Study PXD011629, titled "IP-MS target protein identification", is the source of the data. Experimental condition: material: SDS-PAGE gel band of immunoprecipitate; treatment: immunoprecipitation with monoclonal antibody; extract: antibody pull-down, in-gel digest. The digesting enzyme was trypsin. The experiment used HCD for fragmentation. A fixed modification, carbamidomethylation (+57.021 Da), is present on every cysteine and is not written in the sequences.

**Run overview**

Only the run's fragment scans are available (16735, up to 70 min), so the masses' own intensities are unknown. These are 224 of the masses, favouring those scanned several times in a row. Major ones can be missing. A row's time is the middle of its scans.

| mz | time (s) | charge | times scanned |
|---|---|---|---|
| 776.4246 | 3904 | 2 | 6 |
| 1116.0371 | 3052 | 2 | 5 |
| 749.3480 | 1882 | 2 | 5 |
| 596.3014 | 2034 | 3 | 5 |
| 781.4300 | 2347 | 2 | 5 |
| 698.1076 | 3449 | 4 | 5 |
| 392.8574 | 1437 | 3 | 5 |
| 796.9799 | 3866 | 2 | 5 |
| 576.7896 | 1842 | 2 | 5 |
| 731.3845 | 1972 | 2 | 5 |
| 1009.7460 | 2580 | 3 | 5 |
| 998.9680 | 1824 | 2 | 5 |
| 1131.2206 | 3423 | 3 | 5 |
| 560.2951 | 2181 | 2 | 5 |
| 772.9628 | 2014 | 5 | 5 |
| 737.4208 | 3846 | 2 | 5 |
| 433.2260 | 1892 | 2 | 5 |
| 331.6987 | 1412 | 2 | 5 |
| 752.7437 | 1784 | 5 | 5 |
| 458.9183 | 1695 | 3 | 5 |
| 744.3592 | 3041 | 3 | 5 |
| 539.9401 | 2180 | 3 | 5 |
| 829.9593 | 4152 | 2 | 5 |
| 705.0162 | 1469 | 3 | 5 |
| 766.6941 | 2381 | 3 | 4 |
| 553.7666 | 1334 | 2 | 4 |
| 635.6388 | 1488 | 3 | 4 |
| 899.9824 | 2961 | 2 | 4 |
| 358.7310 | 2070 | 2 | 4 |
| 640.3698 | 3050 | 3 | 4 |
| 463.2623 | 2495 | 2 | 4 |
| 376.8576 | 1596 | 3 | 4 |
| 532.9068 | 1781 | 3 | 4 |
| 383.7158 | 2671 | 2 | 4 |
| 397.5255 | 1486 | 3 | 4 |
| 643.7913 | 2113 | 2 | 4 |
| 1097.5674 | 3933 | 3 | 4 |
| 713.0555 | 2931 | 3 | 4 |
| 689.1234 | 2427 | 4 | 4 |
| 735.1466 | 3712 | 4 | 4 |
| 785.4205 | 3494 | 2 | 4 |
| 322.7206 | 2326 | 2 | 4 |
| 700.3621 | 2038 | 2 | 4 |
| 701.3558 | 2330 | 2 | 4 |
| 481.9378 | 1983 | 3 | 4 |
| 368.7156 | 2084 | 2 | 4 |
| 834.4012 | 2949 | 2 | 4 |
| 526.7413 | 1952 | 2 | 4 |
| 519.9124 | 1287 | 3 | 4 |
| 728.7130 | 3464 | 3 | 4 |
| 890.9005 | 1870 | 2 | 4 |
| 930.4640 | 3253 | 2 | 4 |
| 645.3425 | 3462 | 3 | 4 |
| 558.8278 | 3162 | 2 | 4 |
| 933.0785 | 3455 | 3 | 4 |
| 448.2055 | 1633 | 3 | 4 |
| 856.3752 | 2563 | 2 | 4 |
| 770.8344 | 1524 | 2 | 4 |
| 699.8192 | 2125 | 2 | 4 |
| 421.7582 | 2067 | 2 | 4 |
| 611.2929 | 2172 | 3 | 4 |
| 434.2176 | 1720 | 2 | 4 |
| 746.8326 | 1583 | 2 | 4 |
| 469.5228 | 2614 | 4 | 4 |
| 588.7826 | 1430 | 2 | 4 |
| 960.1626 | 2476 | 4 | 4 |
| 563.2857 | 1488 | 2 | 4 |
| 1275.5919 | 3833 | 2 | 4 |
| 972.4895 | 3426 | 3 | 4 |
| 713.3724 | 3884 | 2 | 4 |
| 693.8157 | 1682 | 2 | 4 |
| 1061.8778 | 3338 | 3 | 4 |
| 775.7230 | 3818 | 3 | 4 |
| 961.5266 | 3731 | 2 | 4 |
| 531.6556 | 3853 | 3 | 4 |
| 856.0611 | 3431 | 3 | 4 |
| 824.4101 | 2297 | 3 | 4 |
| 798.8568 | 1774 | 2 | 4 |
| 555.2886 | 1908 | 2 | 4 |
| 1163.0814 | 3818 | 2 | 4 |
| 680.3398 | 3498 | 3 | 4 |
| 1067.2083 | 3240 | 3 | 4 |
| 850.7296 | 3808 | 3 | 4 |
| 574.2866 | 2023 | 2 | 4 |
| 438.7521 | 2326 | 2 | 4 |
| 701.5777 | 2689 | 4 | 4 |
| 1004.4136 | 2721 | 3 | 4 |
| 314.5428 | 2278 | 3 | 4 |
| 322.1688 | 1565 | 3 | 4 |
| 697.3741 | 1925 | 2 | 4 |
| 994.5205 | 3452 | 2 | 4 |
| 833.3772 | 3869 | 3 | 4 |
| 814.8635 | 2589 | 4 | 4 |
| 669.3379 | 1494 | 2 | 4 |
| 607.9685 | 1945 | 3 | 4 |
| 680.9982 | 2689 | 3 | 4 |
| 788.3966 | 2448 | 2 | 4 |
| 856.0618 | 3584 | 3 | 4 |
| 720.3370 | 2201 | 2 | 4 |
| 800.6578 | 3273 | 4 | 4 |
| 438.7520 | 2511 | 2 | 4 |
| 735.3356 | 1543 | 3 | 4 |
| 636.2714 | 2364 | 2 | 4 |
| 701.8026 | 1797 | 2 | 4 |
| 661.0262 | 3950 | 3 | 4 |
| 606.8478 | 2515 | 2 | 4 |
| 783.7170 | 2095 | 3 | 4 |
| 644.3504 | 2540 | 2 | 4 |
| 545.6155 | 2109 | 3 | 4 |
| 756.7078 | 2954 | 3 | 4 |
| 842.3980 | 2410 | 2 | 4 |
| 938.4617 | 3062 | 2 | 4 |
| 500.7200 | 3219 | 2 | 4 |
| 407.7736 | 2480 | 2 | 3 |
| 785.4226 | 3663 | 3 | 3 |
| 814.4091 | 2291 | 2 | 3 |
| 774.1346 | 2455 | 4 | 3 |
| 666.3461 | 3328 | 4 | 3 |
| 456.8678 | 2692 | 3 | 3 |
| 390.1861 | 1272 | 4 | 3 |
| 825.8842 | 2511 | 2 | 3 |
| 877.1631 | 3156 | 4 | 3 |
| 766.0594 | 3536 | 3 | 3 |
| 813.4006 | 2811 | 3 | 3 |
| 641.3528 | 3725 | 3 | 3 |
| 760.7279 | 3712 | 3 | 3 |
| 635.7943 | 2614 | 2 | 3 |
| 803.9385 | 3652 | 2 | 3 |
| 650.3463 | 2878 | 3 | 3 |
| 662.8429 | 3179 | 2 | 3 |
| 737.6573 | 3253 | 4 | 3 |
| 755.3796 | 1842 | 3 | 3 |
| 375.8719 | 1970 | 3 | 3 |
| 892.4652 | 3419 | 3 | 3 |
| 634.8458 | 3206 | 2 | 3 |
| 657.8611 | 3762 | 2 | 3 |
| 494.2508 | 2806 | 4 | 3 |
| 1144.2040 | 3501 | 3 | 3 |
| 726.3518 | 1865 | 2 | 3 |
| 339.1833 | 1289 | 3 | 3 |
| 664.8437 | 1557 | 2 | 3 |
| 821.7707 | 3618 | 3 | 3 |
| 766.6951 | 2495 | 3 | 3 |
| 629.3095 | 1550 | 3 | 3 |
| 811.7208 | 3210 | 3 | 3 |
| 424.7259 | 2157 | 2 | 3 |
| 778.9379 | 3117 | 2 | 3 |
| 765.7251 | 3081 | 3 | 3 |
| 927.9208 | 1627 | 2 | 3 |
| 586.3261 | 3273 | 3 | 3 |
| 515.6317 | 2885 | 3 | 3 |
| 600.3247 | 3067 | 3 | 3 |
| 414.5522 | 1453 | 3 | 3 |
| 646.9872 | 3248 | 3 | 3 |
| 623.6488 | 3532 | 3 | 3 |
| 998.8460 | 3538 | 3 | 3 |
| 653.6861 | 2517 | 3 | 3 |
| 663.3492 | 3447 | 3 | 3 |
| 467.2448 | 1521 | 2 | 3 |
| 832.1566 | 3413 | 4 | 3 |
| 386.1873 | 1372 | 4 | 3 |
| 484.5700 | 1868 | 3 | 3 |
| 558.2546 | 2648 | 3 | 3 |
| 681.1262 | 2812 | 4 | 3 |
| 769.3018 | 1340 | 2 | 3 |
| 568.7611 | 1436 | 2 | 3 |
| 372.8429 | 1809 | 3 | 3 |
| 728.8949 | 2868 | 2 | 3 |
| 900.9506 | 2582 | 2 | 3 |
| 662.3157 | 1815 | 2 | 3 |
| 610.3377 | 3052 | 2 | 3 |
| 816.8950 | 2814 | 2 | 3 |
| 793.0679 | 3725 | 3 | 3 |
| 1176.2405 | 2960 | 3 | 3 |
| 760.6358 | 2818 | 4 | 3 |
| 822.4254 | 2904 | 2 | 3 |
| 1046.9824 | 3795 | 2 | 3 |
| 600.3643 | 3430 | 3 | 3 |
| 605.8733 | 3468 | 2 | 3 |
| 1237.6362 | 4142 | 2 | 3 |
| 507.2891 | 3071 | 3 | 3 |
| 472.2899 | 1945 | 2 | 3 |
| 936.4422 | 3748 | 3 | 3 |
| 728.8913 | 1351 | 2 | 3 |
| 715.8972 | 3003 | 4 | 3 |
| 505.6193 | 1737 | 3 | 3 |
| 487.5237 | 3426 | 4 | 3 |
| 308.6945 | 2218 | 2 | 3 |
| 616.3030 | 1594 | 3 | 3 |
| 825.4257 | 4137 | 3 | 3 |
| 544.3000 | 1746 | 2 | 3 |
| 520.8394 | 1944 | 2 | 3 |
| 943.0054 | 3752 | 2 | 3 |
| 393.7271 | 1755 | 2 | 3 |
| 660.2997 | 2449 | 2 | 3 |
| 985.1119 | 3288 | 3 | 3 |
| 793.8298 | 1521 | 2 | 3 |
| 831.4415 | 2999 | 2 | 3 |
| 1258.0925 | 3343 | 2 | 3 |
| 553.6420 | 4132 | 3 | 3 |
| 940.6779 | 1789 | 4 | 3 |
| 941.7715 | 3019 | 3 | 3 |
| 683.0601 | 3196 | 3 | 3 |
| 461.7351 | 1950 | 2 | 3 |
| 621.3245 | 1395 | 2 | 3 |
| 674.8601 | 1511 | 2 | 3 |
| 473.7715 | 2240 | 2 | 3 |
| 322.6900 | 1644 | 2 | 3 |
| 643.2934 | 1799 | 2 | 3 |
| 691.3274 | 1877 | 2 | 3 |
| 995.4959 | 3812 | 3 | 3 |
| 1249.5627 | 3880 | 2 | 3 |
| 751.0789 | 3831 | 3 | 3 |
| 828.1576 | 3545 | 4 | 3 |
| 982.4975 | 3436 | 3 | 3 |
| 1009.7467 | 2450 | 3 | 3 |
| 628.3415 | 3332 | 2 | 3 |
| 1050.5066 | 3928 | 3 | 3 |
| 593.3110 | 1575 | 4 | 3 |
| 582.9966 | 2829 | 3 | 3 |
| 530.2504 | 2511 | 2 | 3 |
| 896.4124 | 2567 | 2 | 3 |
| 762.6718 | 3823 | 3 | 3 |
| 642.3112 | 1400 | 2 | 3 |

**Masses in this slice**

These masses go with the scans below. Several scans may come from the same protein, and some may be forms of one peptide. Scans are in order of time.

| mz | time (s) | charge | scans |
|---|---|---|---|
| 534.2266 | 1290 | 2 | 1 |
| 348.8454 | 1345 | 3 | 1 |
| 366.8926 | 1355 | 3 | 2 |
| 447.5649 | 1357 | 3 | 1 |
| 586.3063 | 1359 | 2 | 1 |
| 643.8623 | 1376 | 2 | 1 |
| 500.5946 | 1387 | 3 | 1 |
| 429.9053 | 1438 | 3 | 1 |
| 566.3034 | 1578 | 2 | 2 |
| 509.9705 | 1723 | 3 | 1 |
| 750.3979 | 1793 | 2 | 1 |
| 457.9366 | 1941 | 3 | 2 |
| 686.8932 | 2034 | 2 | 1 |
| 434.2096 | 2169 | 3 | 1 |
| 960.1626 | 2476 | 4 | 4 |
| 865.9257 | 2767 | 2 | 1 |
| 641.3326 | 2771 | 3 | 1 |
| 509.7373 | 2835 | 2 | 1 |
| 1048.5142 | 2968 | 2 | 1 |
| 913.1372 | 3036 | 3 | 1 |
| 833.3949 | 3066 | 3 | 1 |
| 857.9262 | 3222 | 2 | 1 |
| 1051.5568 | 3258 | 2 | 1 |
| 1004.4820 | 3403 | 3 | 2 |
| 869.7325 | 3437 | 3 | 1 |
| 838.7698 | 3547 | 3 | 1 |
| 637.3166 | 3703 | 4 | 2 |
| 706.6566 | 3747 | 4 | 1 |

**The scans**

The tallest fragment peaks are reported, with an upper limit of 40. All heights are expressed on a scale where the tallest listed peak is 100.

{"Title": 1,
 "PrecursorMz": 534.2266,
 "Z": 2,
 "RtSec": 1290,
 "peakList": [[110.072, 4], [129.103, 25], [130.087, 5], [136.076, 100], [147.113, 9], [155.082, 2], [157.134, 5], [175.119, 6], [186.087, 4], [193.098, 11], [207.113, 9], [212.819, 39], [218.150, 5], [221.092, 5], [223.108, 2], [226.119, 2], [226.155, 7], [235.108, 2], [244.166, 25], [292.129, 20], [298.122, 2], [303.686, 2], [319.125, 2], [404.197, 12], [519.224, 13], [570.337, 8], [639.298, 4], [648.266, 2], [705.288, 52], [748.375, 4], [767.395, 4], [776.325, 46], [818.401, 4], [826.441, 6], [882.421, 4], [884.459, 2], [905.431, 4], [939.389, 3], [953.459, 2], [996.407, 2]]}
Fragment ions:
147.113: y1
244.166: y2
404.197: y3
519.224: y4
648.266: y5
705.288: y6
776.325: y7
939.389: y8
996.407: y9
292.129: b3
129.103: y1-H2O
130.087: y1-NH3
226.155: y2-H2O
193.098: internal GY-CO
207.113: internal YA-CO
221.092: internal GY
235.108: internal YA
136.076: imm(Y)
Sequence: AGYAGEDCPK
Probability: 0.99
Source protein: Actin-like protein 6A (ACTL6A, O96019, Homo sapiens) (or a close relative)
Likely interfering peptide: LADKYEEAK/2 at m/z 533.77, with y2 218.150, y5 639.298, y6 767.395, y7 882.421, y8 953.459

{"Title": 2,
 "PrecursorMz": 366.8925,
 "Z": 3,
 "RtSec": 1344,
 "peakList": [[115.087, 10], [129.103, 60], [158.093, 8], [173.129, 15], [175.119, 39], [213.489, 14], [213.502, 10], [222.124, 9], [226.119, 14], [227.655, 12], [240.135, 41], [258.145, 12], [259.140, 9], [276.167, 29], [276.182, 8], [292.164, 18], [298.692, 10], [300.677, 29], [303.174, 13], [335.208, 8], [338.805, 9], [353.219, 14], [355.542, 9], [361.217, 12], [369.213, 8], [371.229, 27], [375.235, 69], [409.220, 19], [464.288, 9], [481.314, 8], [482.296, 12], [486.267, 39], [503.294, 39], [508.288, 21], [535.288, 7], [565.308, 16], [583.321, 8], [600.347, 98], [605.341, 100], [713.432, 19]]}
Fragment ions:
175.119: y1
276.167: y2
375.235: y3
503.294: y4
600.347: y5
300.677: y5++
713.432: y6
258.145: b2
298.692: b5++
158.093: y1-NH3
259.140: y2-NH3
486.267: y4-NH3
583.321: y5-NH3
292.164: y5-NH3++
240.135: b2-H2O
369.213: b3-NH3
481.314: b4-H2O
482.296: b4-NH3
361.217: precursor-NH3+++
226.119: internal PQ
353.219: internal EKL-H2O
371.229: internal EKL
Sequence: KEKLPQVTR
Probability: 0.99
Source protein: Actin-like protein 6A (ACTL6A, O96019, Homo sapiens)

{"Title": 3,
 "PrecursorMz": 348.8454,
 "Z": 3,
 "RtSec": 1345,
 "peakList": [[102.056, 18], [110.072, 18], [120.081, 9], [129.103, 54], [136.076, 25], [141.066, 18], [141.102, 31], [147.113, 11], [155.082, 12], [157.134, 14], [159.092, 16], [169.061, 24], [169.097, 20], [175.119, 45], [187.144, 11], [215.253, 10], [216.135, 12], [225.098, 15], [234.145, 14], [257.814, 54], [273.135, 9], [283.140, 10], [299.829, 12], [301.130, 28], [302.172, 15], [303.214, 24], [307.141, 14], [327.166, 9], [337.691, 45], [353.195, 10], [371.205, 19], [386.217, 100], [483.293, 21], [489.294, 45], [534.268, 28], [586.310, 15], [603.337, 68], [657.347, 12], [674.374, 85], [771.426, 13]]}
Fragment ions:
175.119: y1
303.214: y2
489.294: y3
603.337: y4
302.172: y4++
674.374: y5
337.691: y5++
771.426: y6
386.217: y6++
257.814: y6+++
586.310: y4-NH3
657.347: y5-NH3
169.061: b2-H2O
102.056: a1
141.102: internal PA-CO
169.097: internal PA
273.135: internal NW-CO
283.140: internal PAN
301.130: internal NW
159.092: imm(W)
Sequence: EGSPANWKR
Probability: 0.99
Source protein: Actin-like protein 6A (ACTL6A, O96019, Homo sapiens)

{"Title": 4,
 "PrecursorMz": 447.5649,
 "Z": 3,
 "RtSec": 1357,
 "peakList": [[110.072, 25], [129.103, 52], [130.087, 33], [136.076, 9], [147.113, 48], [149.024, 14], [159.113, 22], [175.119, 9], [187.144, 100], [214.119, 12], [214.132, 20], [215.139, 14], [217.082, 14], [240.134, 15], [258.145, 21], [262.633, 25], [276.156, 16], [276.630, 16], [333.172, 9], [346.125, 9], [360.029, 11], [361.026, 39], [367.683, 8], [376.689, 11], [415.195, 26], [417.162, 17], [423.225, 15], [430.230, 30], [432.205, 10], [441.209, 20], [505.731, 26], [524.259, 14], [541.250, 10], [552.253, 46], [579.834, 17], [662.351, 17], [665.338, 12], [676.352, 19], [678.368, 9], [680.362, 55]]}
Fragment ions:
147.113: y1
676.352: y6
415.195: b3
552.253: b4
276.630: b4++
665.338: b5
333.172: b5++
376.689: b6++
441.209: b7++
505.731: b8++
541.250: b9++
129.103: y1-H2O
130.087: y1-NH3
367.683: b6-H2O++
432.205: b7-H2O++
524.259: a4
346.125: internal SEE
417.162: internal SEEA
110.072: imm(H)
Sequence: REEHLSEEAIK
Probability: 0.99
Source protein: Aftiphilin (AFTPH, Q6ULP2, Homo sapiens)

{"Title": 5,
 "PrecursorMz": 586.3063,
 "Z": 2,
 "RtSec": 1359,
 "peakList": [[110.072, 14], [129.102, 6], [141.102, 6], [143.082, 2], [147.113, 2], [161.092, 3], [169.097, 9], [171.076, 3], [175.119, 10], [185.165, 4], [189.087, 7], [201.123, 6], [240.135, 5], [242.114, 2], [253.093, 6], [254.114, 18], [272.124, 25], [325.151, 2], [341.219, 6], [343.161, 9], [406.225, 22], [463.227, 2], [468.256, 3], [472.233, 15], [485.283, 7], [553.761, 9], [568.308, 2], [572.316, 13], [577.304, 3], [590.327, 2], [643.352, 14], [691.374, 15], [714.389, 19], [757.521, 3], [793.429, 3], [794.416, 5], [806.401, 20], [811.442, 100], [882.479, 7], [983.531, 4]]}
Fragment ions:
175.119: y1
485.283: y4
572.316: y5
643.352: y6
714.389: y7
811.442: y8
406.225: y8++
882.479: y9
983.531: y10
189.087: b2
468.256: y4-NH3
793.429: y8-H2O
794.416: y8-NH3
171.076: b2-H2O
272.124: b3-H2O
343.161: b4-H2O
161.092: a2
577.304: precursor-H2O++
141.102: internal AP-CO
143.082: internal AA
169.097: internal AP
240.135: internal APA
Sequence: TSTAPAASPNVR
Probability: 0.99
Source protein: Pyruvate carboxylase, mitochondrial (PC, P11498, Homo sapiens)

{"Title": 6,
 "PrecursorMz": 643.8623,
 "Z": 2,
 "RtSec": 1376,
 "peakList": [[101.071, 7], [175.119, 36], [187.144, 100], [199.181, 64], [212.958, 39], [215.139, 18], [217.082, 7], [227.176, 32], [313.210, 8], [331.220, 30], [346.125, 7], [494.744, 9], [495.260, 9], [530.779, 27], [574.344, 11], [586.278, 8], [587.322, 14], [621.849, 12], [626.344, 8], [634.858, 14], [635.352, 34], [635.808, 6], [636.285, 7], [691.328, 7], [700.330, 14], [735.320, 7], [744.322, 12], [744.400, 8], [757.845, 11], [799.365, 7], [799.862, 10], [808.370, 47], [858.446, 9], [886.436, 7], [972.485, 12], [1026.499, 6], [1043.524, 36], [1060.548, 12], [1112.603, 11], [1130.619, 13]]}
Fragment ions:
175.119: y1
331.220: y2
495.260: y8++
1060.548: y9
530.779: y9++
587.322: y10++
227.176: b2
1112.603: b10
313.210: y2-H2O
744.400: y6-NH3
858.446: y7-NH3
972.485: y8-NH3
1043.524: y9-NH3
199.181: a2
634.858: precursor-H2O++
635.352: precursor-NH3++
Sequence: LIANNTTVERR
Probability: 0.99
Source protein: Actin-like protein 6A (ACTL6A, O96019, Homo sapiens)

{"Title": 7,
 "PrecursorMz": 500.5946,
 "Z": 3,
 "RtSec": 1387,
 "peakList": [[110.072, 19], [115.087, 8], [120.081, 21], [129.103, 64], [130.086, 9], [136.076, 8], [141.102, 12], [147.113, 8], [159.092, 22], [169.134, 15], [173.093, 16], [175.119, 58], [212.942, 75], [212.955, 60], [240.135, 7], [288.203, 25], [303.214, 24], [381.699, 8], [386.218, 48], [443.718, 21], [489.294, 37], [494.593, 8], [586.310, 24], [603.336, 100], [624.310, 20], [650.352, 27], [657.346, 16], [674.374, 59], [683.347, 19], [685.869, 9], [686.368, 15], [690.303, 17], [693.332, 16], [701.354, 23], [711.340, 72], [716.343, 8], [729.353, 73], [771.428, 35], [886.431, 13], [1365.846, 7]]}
Against scan 3, the neutral mass is about 455.25 Da heavier. Shared peaks include that scan's y1, y2, y3, y4, y5, y6 and y6++.
Fragment ions:
175.119: y1
303.214: y2
489.294: y3
603.336: y4
674.374: y5
771.428: y6
386.218: y6++
650.352: y11++
685.869: y12++
729.353: b7
586.310: y4-NH3
657.346: y5-NH3
624.310: b6-H2O
711.340: b7-H2O
173.093: a2
701.354: a7
494.593: precursor-H2O+++
159.092: imm(W)
Sequence: EAVREGSPANWKR
Probability: 0.99
Source protein: Actin-like protein 6A (ACTL6A, O96019, Homo sapiens)

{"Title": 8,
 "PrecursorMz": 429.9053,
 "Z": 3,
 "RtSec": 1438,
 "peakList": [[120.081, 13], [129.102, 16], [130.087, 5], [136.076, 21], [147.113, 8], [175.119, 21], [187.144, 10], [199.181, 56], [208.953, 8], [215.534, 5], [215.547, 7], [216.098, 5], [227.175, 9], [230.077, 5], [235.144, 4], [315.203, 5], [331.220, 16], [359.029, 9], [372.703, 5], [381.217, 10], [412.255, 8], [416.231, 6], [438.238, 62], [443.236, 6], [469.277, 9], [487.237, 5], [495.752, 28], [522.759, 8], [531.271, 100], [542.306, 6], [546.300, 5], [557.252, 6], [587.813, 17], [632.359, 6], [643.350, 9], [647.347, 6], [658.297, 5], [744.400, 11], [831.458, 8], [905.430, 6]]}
Against scan 6, the neutral mass is about 0.98 Da heavier. Recurring here: scan 6's b2, y1 and y2. Shifted by that mass, divided by the ion's charge: scan 6's y8++ to 495.752, y9++ to 531.271, y10++ to 587.813.
Fragment ions:
175.119: y1
331.220: y2
381.217: y6++
438.238: y7++
495.752: y8++
531.271: y9++
587.813: y10++
227.175: b2
443.236: y3-NH3
542.306: y4-NH3
643.350: y5-NH3
744.400: y6-NH3
372.703: y6-NH3++
487.237: y8-NH3++
522.759: y9-NH3++
199.181: a2
216.098: internal NT
230.077: internal N(deam)N
Sequence: LIAN(deam)NTTVERR
Probability: 0.95
Other candidates: LIANN(deam)TTVERR (0.05)
Same sequence; the site is what is uncertain.
Source protein: Actin-like protein 6A (ACTL6A, O96019, Homo sapiens)

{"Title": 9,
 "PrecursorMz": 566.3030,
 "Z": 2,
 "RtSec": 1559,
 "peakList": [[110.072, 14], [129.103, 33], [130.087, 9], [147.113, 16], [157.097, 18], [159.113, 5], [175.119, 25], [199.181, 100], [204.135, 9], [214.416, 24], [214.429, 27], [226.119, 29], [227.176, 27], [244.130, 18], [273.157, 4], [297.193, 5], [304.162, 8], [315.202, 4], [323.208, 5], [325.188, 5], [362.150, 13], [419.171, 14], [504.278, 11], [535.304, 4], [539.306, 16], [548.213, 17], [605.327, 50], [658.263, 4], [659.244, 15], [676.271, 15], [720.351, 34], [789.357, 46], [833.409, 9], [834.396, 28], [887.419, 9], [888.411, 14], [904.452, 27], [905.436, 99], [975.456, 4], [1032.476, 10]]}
Relative to scan 6, this peptide measures about 155.12 Da lighter. Shared peaks include that scan's b2 and y1. Shifted by that mass: scan 6's y9 to 905.436 (y8 here).
Fragment ions:
175.119: y1
304.162: y2
504.278: y4
605.327: y5
720.351: y6
834.396: y7
905.436: y8
227.176: b2
887.419: y8-H2O
888.411: y8-NH3
199.181: a2
Sequence: LIANN(deam)TTVER
Probability: 0.99
Source protein: Actin-like protein 6A (ACTL6A, O96019, Homo sapiens)

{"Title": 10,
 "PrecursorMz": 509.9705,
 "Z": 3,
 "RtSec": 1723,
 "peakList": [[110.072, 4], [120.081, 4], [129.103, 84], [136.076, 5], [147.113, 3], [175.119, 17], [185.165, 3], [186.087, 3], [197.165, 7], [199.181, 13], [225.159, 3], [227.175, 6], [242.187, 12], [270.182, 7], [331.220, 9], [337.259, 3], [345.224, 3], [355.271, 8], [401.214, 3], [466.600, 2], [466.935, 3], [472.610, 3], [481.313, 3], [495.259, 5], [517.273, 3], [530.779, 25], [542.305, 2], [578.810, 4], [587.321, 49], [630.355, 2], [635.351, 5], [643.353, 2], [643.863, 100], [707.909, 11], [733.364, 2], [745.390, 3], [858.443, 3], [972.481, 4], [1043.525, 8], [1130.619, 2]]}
Compared with scan 6, this peptide measures about 241.18 Da heavier. Shared peaks include that scan's y1, y2, y8++, y9++ and y10++.
Fragment ions:
175.119: y1
331.220: y2
495.259: y8++
530.779: y9++
587.321: y10++
643.863: y11++
707.909: y12++
242.187: b2
355.271: b3
542.305: y4-NH3
643.353: y5-NH3
858.443: y7-NH3
972.481: y8-NH3
1043.525: y9-NH3
578.810: y10-NH3++
635.351: y11-NH3++
225.159: b2-NH3
337.259: b3-H2O
186.087: internal AN
199.181: internal LI-CO
227.175: internal LI
Sequence: LKLIANNTTVERR
Probability: 0.99
Source protein: Actin-like protein 6A (ACTL6A, O96019, Homo sapiens)

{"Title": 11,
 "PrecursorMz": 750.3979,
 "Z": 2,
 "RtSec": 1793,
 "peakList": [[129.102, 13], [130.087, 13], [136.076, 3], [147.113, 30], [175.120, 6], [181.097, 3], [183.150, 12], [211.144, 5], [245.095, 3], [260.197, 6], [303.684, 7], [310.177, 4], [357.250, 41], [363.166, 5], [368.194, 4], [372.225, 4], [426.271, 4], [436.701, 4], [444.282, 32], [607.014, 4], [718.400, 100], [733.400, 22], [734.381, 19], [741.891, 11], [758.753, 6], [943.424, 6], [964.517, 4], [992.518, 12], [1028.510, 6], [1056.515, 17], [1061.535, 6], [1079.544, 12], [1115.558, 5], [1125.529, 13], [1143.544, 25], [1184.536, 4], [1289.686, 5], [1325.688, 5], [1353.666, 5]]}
Fragment ions:
147.113: y1
260.197: y2
357.250: y3
444.282: y4
436.701: b7++
943.424: b8
1056.515: b9
1143.544: b10
129.102: y1-H2O
130.087: y1-NH3
426.271: y4-H2O
992.518: b9-CH4SO
1079.544: b10-CH4SO
1125.529: b10-H2O
1289.686: b12-CH4SO
1115.558: a10
718.400: precursor-CH4SO++
741.891: precursor-NH3++
183.150: internal PL-CO
211.144: internal PL
Sequence: VPRENM(ox)EAISPLK
Probability: 0.99
Source protein: Actin-like protein 6A (ACTL6A, O96019, Homo sapiens)

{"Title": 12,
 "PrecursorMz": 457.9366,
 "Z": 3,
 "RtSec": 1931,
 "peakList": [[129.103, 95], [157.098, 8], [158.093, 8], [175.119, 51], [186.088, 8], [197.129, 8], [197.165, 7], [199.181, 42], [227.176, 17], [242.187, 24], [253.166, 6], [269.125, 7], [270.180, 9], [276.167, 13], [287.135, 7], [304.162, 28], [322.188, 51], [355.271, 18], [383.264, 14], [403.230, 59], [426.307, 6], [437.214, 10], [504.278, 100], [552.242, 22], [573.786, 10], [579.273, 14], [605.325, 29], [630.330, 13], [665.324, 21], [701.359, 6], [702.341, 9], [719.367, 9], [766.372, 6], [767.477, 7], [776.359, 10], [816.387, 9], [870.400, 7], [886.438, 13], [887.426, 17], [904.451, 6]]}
Relative to scan 10, this peptide measures about 156.10 Da lighter. Shared peaks include that scan's b2, b3 and y1.
Fragment ions:
175.119: y1
304.162: y2
403.230: y3
504.278: y4
605.325: y5
719.367: y6
904.451: y8
242.187: b2
355.271: b3
767.477: b7
158.093: y1-NH3
287.135: y2-NH3
701.359: y6-H2O
702.341: y6-NH3
816.387: y7-NH3
886.438: y8-H2O
887.426: y8-NH3
186.088: internal AN
199.181: internal LI-CO
227.176: internal LI
426.307: internal KLIA
Sequence: LKLIANNTTVER
Probability: 0.98
Source protein: Actin-like protein 6A (ACTL6A, O96019, Homo sapiens)

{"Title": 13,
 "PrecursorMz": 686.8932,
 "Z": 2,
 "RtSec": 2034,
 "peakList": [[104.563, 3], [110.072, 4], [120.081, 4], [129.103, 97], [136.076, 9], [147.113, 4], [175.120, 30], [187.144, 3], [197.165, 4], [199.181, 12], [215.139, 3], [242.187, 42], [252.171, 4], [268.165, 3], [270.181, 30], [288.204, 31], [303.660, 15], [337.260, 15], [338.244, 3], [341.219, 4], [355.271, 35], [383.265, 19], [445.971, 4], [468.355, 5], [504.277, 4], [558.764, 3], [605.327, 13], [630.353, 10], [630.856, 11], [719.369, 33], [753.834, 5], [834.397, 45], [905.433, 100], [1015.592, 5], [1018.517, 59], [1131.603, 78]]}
Relative to scan 12, this peptide measures about 0.98 Da heavier. Shared peaks include scan 12's b2, b3, y1, y4, y5 and y6. Moved by the same mass: that scan's y8 to 905.433.
Fragment ions:
175.120: y1
504.277: y4
605.327: y5
719.369: y6
834.397: y7
905.433: y8
1018.517: y9
1131.603: y10
630.353: y11++
242.187: b2
355.271: b3
468.355: b4
337.260: b3-H2O
338.244: b3-NH3
630.856: y11++ 13C
Sequence: LKLIAN(deam)NTTVER
Probability: 0.95
Source protein: Actin-like protein 6A (ACTL6A, O96019, Homo sapiens)

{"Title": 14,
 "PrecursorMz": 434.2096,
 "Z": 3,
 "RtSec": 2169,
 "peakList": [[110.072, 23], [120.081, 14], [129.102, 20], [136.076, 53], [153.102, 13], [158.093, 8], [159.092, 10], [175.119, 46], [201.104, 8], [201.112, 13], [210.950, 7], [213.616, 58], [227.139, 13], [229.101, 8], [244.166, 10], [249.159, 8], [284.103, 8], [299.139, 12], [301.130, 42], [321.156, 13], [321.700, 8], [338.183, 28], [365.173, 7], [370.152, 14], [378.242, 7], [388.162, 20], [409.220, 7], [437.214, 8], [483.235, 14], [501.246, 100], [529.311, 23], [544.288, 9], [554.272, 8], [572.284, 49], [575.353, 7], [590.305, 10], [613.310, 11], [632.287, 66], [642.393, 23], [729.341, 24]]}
Fragment ions:
175.119: y1
338.183: y2
632.287: y4
729.341: y5
365.173: y5++
301.130: b2
388.162: b3
501.246: b4
572.284: b5
158.093: y1-NH3
321.156: y2-NH3
370.152: b3-H2O
483.235: b4-H2O
554.272: b5-H2O
544.288: a5
201.104: internal PM-CO
229.101: internal PM
409.220: internal HSLA
110.072: imm(H)
136.076: imm(Y)
Sequence: YHSLAPMYYR
Probability: 0.99
Source protein: Ras-related protein Rab-5C (RAB5C, P51148, Homo sapiens) (or a close relative)

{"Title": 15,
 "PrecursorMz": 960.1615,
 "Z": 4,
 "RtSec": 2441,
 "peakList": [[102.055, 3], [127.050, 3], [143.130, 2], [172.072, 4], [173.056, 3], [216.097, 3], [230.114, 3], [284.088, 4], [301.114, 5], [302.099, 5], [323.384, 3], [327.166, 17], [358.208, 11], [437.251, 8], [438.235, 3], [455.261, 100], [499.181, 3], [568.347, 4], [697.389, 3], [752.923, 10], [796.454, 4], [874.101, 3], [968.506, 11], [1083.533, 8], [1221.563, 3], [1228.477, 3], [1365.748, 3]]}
Fragment ions: -
Sequence: unknown

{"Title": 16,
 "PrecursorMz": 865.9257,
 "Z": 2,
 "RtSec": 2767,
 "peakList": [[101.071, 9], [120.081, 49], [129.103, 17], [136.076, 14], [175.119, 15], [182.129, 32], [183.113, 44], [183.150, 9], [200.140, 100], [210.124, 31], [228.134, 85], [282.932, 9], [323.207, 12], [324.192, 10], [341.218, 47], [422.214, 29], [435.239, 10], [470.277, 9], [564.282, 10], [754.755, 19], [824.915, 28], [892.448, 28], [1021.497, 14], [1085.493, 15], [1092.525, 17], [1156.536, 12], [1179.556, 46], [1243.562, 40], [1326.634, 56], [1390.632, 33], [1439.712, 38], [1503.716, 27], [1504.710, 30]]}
Fragment ions:
175.119: y1
435.239: y3
564.282: y4
1085.493: y8
1156.536: y9
1243.562: y10
1390.632: y11
1503.716: y12
228.134: b2
341.218: b3
892.448: y7-CH4SO
1021.497: y8-CH4SO
1092.525: y9-CH4SO
1326.634: y11-CH4SO
1439.712: y12-CH4SO
210.124: b2-H2O
323.207: b3-H2O
324.192: b3-NH3
470.277: b4-H2O
101.071: a1
200.140: a2
120.081: imm(F)
136.076: imm(Y)
1504.710: y12 13C
Sequence: QVIFSAEQTYELM(ox)R
Probability: 0.99
Source protein: Nuclear pore complex protein Nup85 (NUP85, Q9BW27, Homo sapiens)

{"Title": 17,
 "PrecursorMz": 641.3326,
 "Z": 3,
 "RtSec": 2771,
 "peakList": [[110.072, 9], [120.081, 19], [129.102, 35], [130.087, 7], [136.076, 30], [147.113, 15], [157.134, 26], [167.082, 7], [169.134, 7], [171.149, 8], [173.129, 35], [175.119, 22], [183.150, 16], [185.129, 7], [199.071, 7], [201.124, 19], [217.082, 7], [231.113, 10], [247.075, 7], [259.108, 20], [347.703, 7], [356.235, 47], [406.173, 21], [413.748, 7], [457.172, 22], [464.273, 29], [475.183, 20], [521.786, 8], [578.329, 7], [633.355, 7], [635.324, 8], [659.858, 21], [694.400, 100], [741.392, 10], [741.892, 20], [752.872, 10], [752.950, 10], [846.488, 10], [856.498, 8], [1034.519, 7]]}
Fragment ions:
175.119: y1
356.235: y6++
413.748: y7++
464.273: y8++
521.786: y9++
578.329: y10++
659.858: y11++
741.392: y12++
635.324: precursor-H2O+++
136.076: imm(Y)
Sequence: QGGPTYYIDTN(deam)ALRVPR
Probability: 0.98
Source protein: Actin-like protein 6A (ACTL6A, O96019, Homo sapiens)

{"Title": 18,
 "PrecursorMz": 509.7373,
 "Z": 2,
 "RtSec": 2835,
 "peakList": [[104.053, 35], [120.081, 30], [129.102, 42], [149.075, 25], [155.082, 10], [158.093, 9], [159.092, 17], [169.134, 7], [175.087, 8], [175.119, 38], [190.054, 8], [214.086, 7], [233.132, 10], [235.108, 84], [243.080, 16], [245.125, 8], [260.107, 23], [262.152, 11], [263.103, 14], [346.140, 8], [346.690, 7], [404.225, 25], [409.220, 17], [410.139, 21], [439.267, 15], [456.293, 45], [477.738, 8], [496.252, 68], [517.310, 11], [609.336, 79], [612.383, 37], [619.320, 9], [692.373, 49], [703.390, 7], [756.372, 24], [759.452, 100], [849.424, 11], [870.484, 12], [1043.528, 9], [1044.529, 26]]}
Fragment ions:
175.119: y1
262.152: y2
409.220: y3
496.252: y4
609.336: y5
756.372: y6
263.103: b2
410.139: b3
158.093: y1-NH3
245.125: y2-NH3
692.373: y6-CH4SO
346.140: b3-CH4SO
235.108: a2
477.738: precursor-CH4SO++
104.053: imm(M)
120.081: imm(F)
Sequence: DFM(ox)LSFSR
Probability: 0.99
Source protein: SWI/SNF-related matrix-associated actin-dependent regulator of chromatin subfamily D member 3 (SMARCD3, Q6STE5, Homo sapiens)

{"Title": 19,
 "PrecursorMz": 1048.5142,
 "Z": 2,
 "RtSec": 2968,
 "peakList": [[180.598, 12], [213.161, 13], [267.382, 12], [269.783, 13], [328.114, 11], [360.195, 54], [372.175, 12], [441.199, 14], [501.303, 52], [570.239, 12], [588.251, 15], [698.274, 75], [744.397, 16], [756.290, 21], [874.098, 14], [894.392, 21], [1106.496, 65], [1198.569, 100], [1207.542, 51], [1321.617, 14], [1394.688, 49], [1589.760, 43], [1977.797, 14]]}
Fragment ions:
1106.496: y11
1207.542: y12
1589.760: y16
213.161: b2
360.195: b3
Sequence: VLM(ox)FPATLTPSTSSQEKADG
Probability: 0.90
Source protein: Aftiphilin (AFTPH, Q6ULP2, Homo sapiens)

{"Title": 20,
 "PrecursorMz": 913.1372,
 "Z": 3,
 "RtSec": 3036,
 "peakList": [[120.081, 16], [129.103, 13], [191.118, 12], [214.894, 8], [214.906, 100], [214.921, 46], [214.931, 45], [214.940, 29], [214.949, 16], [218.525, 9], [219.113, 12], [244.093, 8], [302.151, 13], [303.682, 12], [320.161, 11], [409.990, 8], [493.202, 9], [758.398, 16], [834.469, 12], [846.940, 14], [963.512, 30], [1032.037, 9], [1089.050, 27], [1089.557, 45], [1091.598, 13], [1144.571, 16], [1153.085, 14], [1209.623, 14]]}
Fragment ions:
834.469: y8
963.512: y9
1091.598: y10
846.940: y16++
1032.037: y19++
1089.050: y20++
1153.085: y21++
1209.623: y22++
219.113: b2
320.161: b3
1144.571: y21-NH3++
302.151: b3-H2O
191.118: a2
120.081: imm(F)
1089.557: y20++ 13C
Sequence: FATLQNELQSSLDAQKESTGVTTLR
Probability: 0.90
Source protein: Solute carrier family 53 member 1 (XPR1, Q9UBH6, Homo sapiens)

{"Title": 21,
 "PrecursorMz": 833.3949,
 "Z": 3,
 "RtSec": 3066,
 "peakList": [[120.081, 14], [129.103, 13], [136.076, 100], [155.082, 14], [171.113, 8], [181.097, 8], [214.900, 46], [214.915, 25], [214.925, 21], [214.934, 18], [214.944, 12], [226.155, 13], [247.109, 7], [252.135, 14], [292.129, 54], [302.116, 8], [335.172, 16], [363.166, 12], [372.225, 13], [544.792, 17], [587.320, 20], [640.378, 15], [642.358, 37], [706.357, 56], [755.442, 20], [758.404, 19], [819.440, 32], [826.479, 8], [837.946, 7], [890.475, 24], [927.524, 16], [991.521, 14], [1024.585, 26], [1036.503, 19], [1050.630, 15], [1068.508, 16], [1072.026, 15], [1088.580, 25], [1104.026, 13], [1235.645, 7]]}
Fragment ions:
706.357: y6
819.440: y7
890.475: y8
991.521: y9
1088.580: y10
544.792: y10++
1235.645: y11
837.946: y15++
1068.508: y19++
1104.026: y20++
292.129: b3
363.166: b4
642.358: y6-CH4SO
755.442: y7-CH4SO
826.479: y8-CH4SO
927.524: y9-CH4SO
1024.585: y10-CH4SO
1036.503: y19-CH4SO++
1072.026: y20-CH4SO++
335.172: a4
171.113: internal IG
226.155: internal PK
247.109: internal M(ox)V
587.320: internal PKVDF
120.081: imm(F)
136.076: imm(Y)
Sequence: AGYAGEDCPKVDFPTAIGM(ox)VVER
Probability: 0.90
Source protein: Actin-like protein 6A (ACTL6A, O96019, Homo sapiens)

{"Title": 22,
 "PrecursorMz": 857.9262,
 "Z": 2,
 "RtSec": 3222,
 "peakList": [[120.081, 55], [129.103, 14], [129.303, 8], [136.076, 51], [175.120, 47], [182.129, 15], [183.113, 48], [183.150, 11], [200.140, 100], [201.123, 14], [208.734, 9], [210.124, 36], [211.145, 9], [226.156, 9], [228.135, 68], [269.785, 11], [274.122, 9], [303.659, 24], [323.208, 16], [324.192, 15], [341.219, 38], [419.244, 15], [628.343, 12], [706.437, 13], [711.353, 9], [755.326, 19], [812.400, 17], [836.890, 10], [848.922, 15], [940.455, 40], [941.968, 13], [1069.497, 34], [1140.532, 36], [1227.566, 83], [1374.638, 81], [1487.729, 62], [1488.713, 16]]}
Against scan 16, the neutral mass is about 16.00 Da lighter. Shared peaks include scan 16's b2, b3 and y1. Shifted by that mass: that scan's y3 to 419.244, y8 to 1069.497, y9 to 1140.532, y10 to 1227.566, y11 to 1374.638.
Fragment ions:
175.120: y1
419.244: y3
711.353: y5
812.400: y6
940.455: y7
1069.497: y8
1140.532: y9
1227.566: y10
1374.638: y11
1487.729: y12
228.135: b2
341.219: b3
210.124: b2-H2O
323.208: b3-H2O
324.192: b3-NH3
628.343: b6-H2O
200.140: a2
848.922: precursor-H2O++
120.081: imm(F)
136.076: imm(Y)
Sequence: QVIFSAEQTYELMR
Probability: 0.99
Source protein: Nuclear pore complex protein Nup85 (NUP85, Q9BW27, Homo sapiens)

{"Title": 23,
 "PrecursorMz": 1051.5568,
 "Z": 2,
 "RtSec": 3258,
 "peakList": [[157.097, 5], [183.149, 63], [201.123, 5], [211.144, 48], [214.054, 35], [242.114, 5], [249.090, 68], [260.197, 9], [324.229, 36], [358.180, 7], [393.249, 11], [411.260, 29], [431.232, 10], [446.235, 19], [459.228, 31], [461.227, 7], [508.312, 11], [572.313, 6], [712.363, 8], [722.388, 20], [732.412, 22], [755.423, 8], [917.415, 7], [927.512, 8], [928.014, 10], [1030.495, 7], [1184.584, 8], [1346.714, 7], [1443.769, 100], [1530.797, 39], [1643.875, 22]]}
Fragment ions:
260.197: y2
732.412: y6
1346.714: y12
1443.769: y13
722.388: y13++
1530.797: y14
1643.875: y15
927.512: y17++
249.090: b2
459.228: b4
572.313: b5
508.312: b5-CH4SO
431.232: a4
183.149: internal PI-CO
201.123: internal LS
211.144: internal PI
242.114: internal SPG
324.229: internal PIL
358.180: internal M(ox)PI
411.260: internal PILS
928.014: y17++ 13C
Sequence: TM(ox)PILSPGNTQTLTELELK
Probability: 0.90
Source protein: Nuclear pore complex protein Nup85 (NUP85, Q9BW27, Homo sapiens)

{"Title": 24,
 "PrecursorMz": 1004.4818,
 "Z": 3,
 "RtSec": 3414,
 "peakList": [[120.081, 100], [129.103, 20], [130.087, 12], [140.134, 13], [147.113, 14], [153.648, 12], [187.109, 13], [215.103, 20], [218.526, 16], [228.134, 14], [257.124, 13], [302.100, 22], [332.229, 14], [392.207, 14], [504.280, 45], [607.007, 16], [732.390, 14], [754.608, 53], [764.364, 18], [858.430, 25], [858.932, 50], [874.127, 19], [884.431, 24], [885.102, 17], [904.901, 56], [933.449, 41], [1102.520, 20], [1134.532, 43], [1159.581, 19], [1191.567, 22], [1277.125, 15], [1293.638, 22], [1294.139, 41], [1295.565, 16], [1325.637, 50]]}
Fragment ions:
147.113: y1
332.229: y3
504.280: y5
732.390: y7
1293.638: y12
1134.532: y21++
1277.125: y24++
1325.637: y25++
215.103: b2
129.103: y1-H2O
130.087: y1-NH3
187.109: a2
120.081: imm(F)
Sequence: VDFPTAIGM(ox)VVERDDGSTLMEIDGDKGK
Probability: 0.65
Other candidates: VDFPTAIGMVVERDDGSTLM(ox)EIDGDKGK (0.20)
Same sequence; the site is what is uncertain.
Source protein: Actin-like protein 6A (ACTL6A, O96019, Homo sapiens)

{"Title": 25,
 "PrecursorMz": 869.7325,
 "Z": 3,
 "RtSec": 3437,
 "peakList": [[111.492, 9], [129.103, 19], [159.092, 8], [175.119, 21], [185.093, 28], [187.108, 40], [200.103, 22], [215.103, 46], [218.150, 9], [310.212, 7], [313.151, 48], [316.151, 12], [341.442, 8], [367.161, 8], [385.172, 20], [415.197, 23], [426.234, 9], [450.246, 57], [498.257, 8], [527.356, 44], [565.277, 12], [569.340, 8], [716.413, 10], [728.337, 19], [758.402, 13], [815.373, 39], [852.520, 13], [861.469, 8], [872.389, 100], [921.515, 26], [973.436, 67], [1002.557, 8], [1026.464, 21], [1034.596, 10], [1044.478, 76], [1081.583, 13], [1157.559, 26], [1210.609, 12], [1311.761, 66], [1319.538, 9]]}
Fragment ions:
175.119: y1
450.246: y4
565.277: y5
728.337: y6
815.373: y7
872.389: y8
215.103: b2
316.151: b3
1026.464: y10-CH4SO
385.172: b4-H2O
498.257: b5-H2O
187.108: a2
415.197: internal LDW
159.092: imm(W)
Sequence: DVTSLDWNSDGTLLAM(ox)GSYDGFAR
Probability: 0.90
Source protein: F-box-like/WD repeat-containing protein TBL1Y (TBL1Y, Q9BQ87, Homo sapiens)

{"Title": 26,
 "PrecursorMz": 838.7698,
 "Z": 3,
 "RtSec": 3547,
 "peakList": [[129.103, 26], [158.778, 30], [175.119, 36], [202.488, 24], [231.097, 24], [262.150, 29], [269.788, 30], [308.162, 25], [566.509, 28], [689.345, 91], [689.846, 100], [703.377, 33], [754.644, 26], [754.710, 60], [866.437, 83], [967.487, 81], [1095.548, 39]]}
Fragment ions:
175.119: y1
262.150: y2
703.377: y6
866.437: y7
967.487: y8
1095.548: y9
231.097: b2
308.162: b6++
Sequence: TEAQKGAYIELTLQTYQEALSR as its M+1 isotope
Probability: 0.90
Source protein: Small ribosomal subunit protein mS22 (MRPS22, P82650, Homo sapiens)

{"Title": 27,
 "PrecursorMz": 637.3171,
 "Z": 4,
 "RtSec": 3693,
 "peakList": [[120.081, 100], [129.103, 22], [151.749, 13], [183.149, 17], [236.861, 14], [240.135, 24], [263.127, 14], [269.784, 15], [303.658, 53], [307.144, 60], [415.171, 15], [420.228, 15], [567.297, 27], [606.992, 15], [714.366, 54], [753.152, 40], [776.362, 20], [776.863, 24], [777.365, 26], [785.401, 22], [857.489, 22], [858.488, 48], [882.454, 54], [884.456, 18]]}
Fragment ions:
307.144: y2
420.228: y3
567.297: y4
714.366: y5
785.401: y6
882.454: y7
776.362: b12++
129.103: y1-H2O
240.135: b2-H2O
415.171: internal HYN
120.081: imm(F)
776.863: b12++ 13C
777.365: b12++ 13C2
Sequence: EKLTELM(ox)FEHYNIPAFFLCK
Probability: 0.90
Source protein: Actin-like protein 6A (ACTL6A, O96019, Homo sapiens)

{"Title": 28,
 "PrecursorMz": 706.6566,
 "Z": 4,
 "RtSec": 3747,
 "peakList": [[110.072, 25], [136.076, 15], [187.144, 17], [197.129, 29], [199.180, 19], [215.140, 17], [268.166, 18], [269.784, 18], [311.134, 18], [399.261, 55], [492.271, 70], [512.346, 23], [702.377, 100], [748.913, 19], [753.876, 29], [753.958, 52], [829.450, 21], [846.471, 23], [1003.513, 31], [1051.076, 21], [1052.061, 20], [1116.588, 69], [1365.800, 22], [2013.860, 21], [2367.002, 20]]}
Fragment ions:
702.377: y6
1003.513: y9
1116.588: y10
1051.076: y19++
846.471: y23+++
215.140: b2
399.261: b4
512.346: b5
197.129: b2-H2O
268.166: b3-H2O
187.144: a2
110.072: imm(H)
Sequence: LTALLLPPDPIVINHVISVDPSDQKK as its M+1 isotope
Probability: 0.90
Source protein: SWI/SNF-related matrix-associated actin-dependent regulator of chromatin subfamily D member 3 (SMARCD3, Q6STE5, Homo sapiens)

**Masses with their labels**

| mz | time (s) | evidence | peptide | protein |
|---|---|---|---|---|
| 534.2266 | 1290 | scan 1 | AGYAGEDCPK | ACTL6A (or a close relative) |
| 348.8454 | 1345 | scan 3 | EGSPANWKR | ACTL6A |
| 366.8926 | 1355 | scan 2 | KEKLPQVTR | ACTL6A |
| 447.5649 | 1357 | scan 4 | REEHLSEEAIK | AFTPH |
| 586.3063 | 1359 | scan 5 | TSTAPAASPNVR | PC |
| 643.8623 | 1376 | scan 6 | LIANNTTVERR | ACTL6A |
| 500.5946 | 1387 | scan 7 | EAVREGSPANWKR | ACTL6A |
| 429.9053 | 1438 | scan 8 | LIAN(deam)NTTVERR (site uncertain) | ACTL6A |
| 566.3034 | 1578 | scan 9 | LIANN(deam)TTVER | ACTL6A |
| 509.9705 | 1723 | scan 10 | LKLIANNTTVERR | ACTL6A |
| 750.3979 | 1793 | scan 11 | VPRENM(ox)EAISPLK | ACTL6A |
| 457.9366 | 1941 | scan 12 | LKLIANNTTVER | ACTL6A |
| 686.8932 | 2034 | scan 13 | LKLIAN(deam)NTTVER | ACTL6A |
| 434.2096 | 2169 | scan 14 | YHSLAPMYYR | RAB5C (or a close relative) |
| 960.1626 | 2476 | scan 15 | unknown | - |
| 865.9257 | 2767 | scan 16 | QVIFSAEQTYELM(ox)R | NUP85 |
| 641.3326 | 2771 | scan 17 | QGGPTYYIDTN(deam)ALRVPR | ACTL6A |
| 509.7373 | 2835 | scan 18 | DFM(ox)LSFSR | SMARCD3 |
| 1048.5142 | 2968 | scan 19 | VLM(ox)FPATLTPSTSSQEKADG | AFTPH |
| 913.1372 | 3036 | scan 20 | FATLQNELQSSLDAQKESTGVTTLR | XPR1 |
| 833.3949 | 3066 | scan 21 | AGYAGEDCPKVDFPTAIGM(ox)VVER | ACTL6A |
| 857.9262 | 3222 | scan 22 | QVIFSAEQTYELMR | NUP85 |
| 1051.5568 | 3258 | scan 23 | TM(ox)PILSPGNTQTLTELELK | NUP85 |
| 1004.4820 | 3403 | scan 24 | VDFPTAIGM(ox)VVERDDGSTLMEIDGDKGK (site uncertain) | ACTL6A |
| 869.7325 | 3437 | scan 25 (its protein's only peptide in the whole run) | DVTSLDWNSDGTLLAM(ox)GSYDGFAR | TBL1Y (rests on one peptide) |
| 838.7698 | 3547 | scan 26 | TEAQKGAYIELTLQTYQEALSR as its M+1 isotope | MRPS22 |
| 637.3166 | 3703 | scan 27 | EKLTELM(ox)FEHYNIPAFFLCK | ACTL6A |
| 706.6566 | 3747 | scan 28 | LTALLLPPDPIVINHVISVDPSDQKK as its M+1 isotope | SMARCD3 |

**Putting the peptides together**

- Scans 1, 2, 3, 6, 7, 8, 9, 10, 11, 12, 13, 17, 21, 24 and 27: 13 peptides of Actin-like protein 6A (ACTL6A, O96019, Homo sapiens). These scans cover residues 25-89, 134-153, 227-248 and 378-390 of its 429 residues. 1 of the peptides could also come from a close relative.
- Scans 4 and 19: 2 peptides of Aftiphilin (AFTPH, Q6ULP2, Homo sapiens). These scans cover residues 892-902 and 917-936 of its 936 residues.
- Scans 16, 22 and 23: 2 peptides of Nuclear pore complex protein Nup85 (NUP85, Q9BW27, Homo sapiens). These scans cover residues 239-257 and 589-602 of its 656 residues.
- Scans 18 and 28: 2 peptides of SWI/SNF-related matrix-associated actin-dependent regulator of chromatin subfamily D member 3 (SMARCD3, Q6STE5, Homo sapiens). These scans cover residues 329-354 and 407-414 of its 483 residues.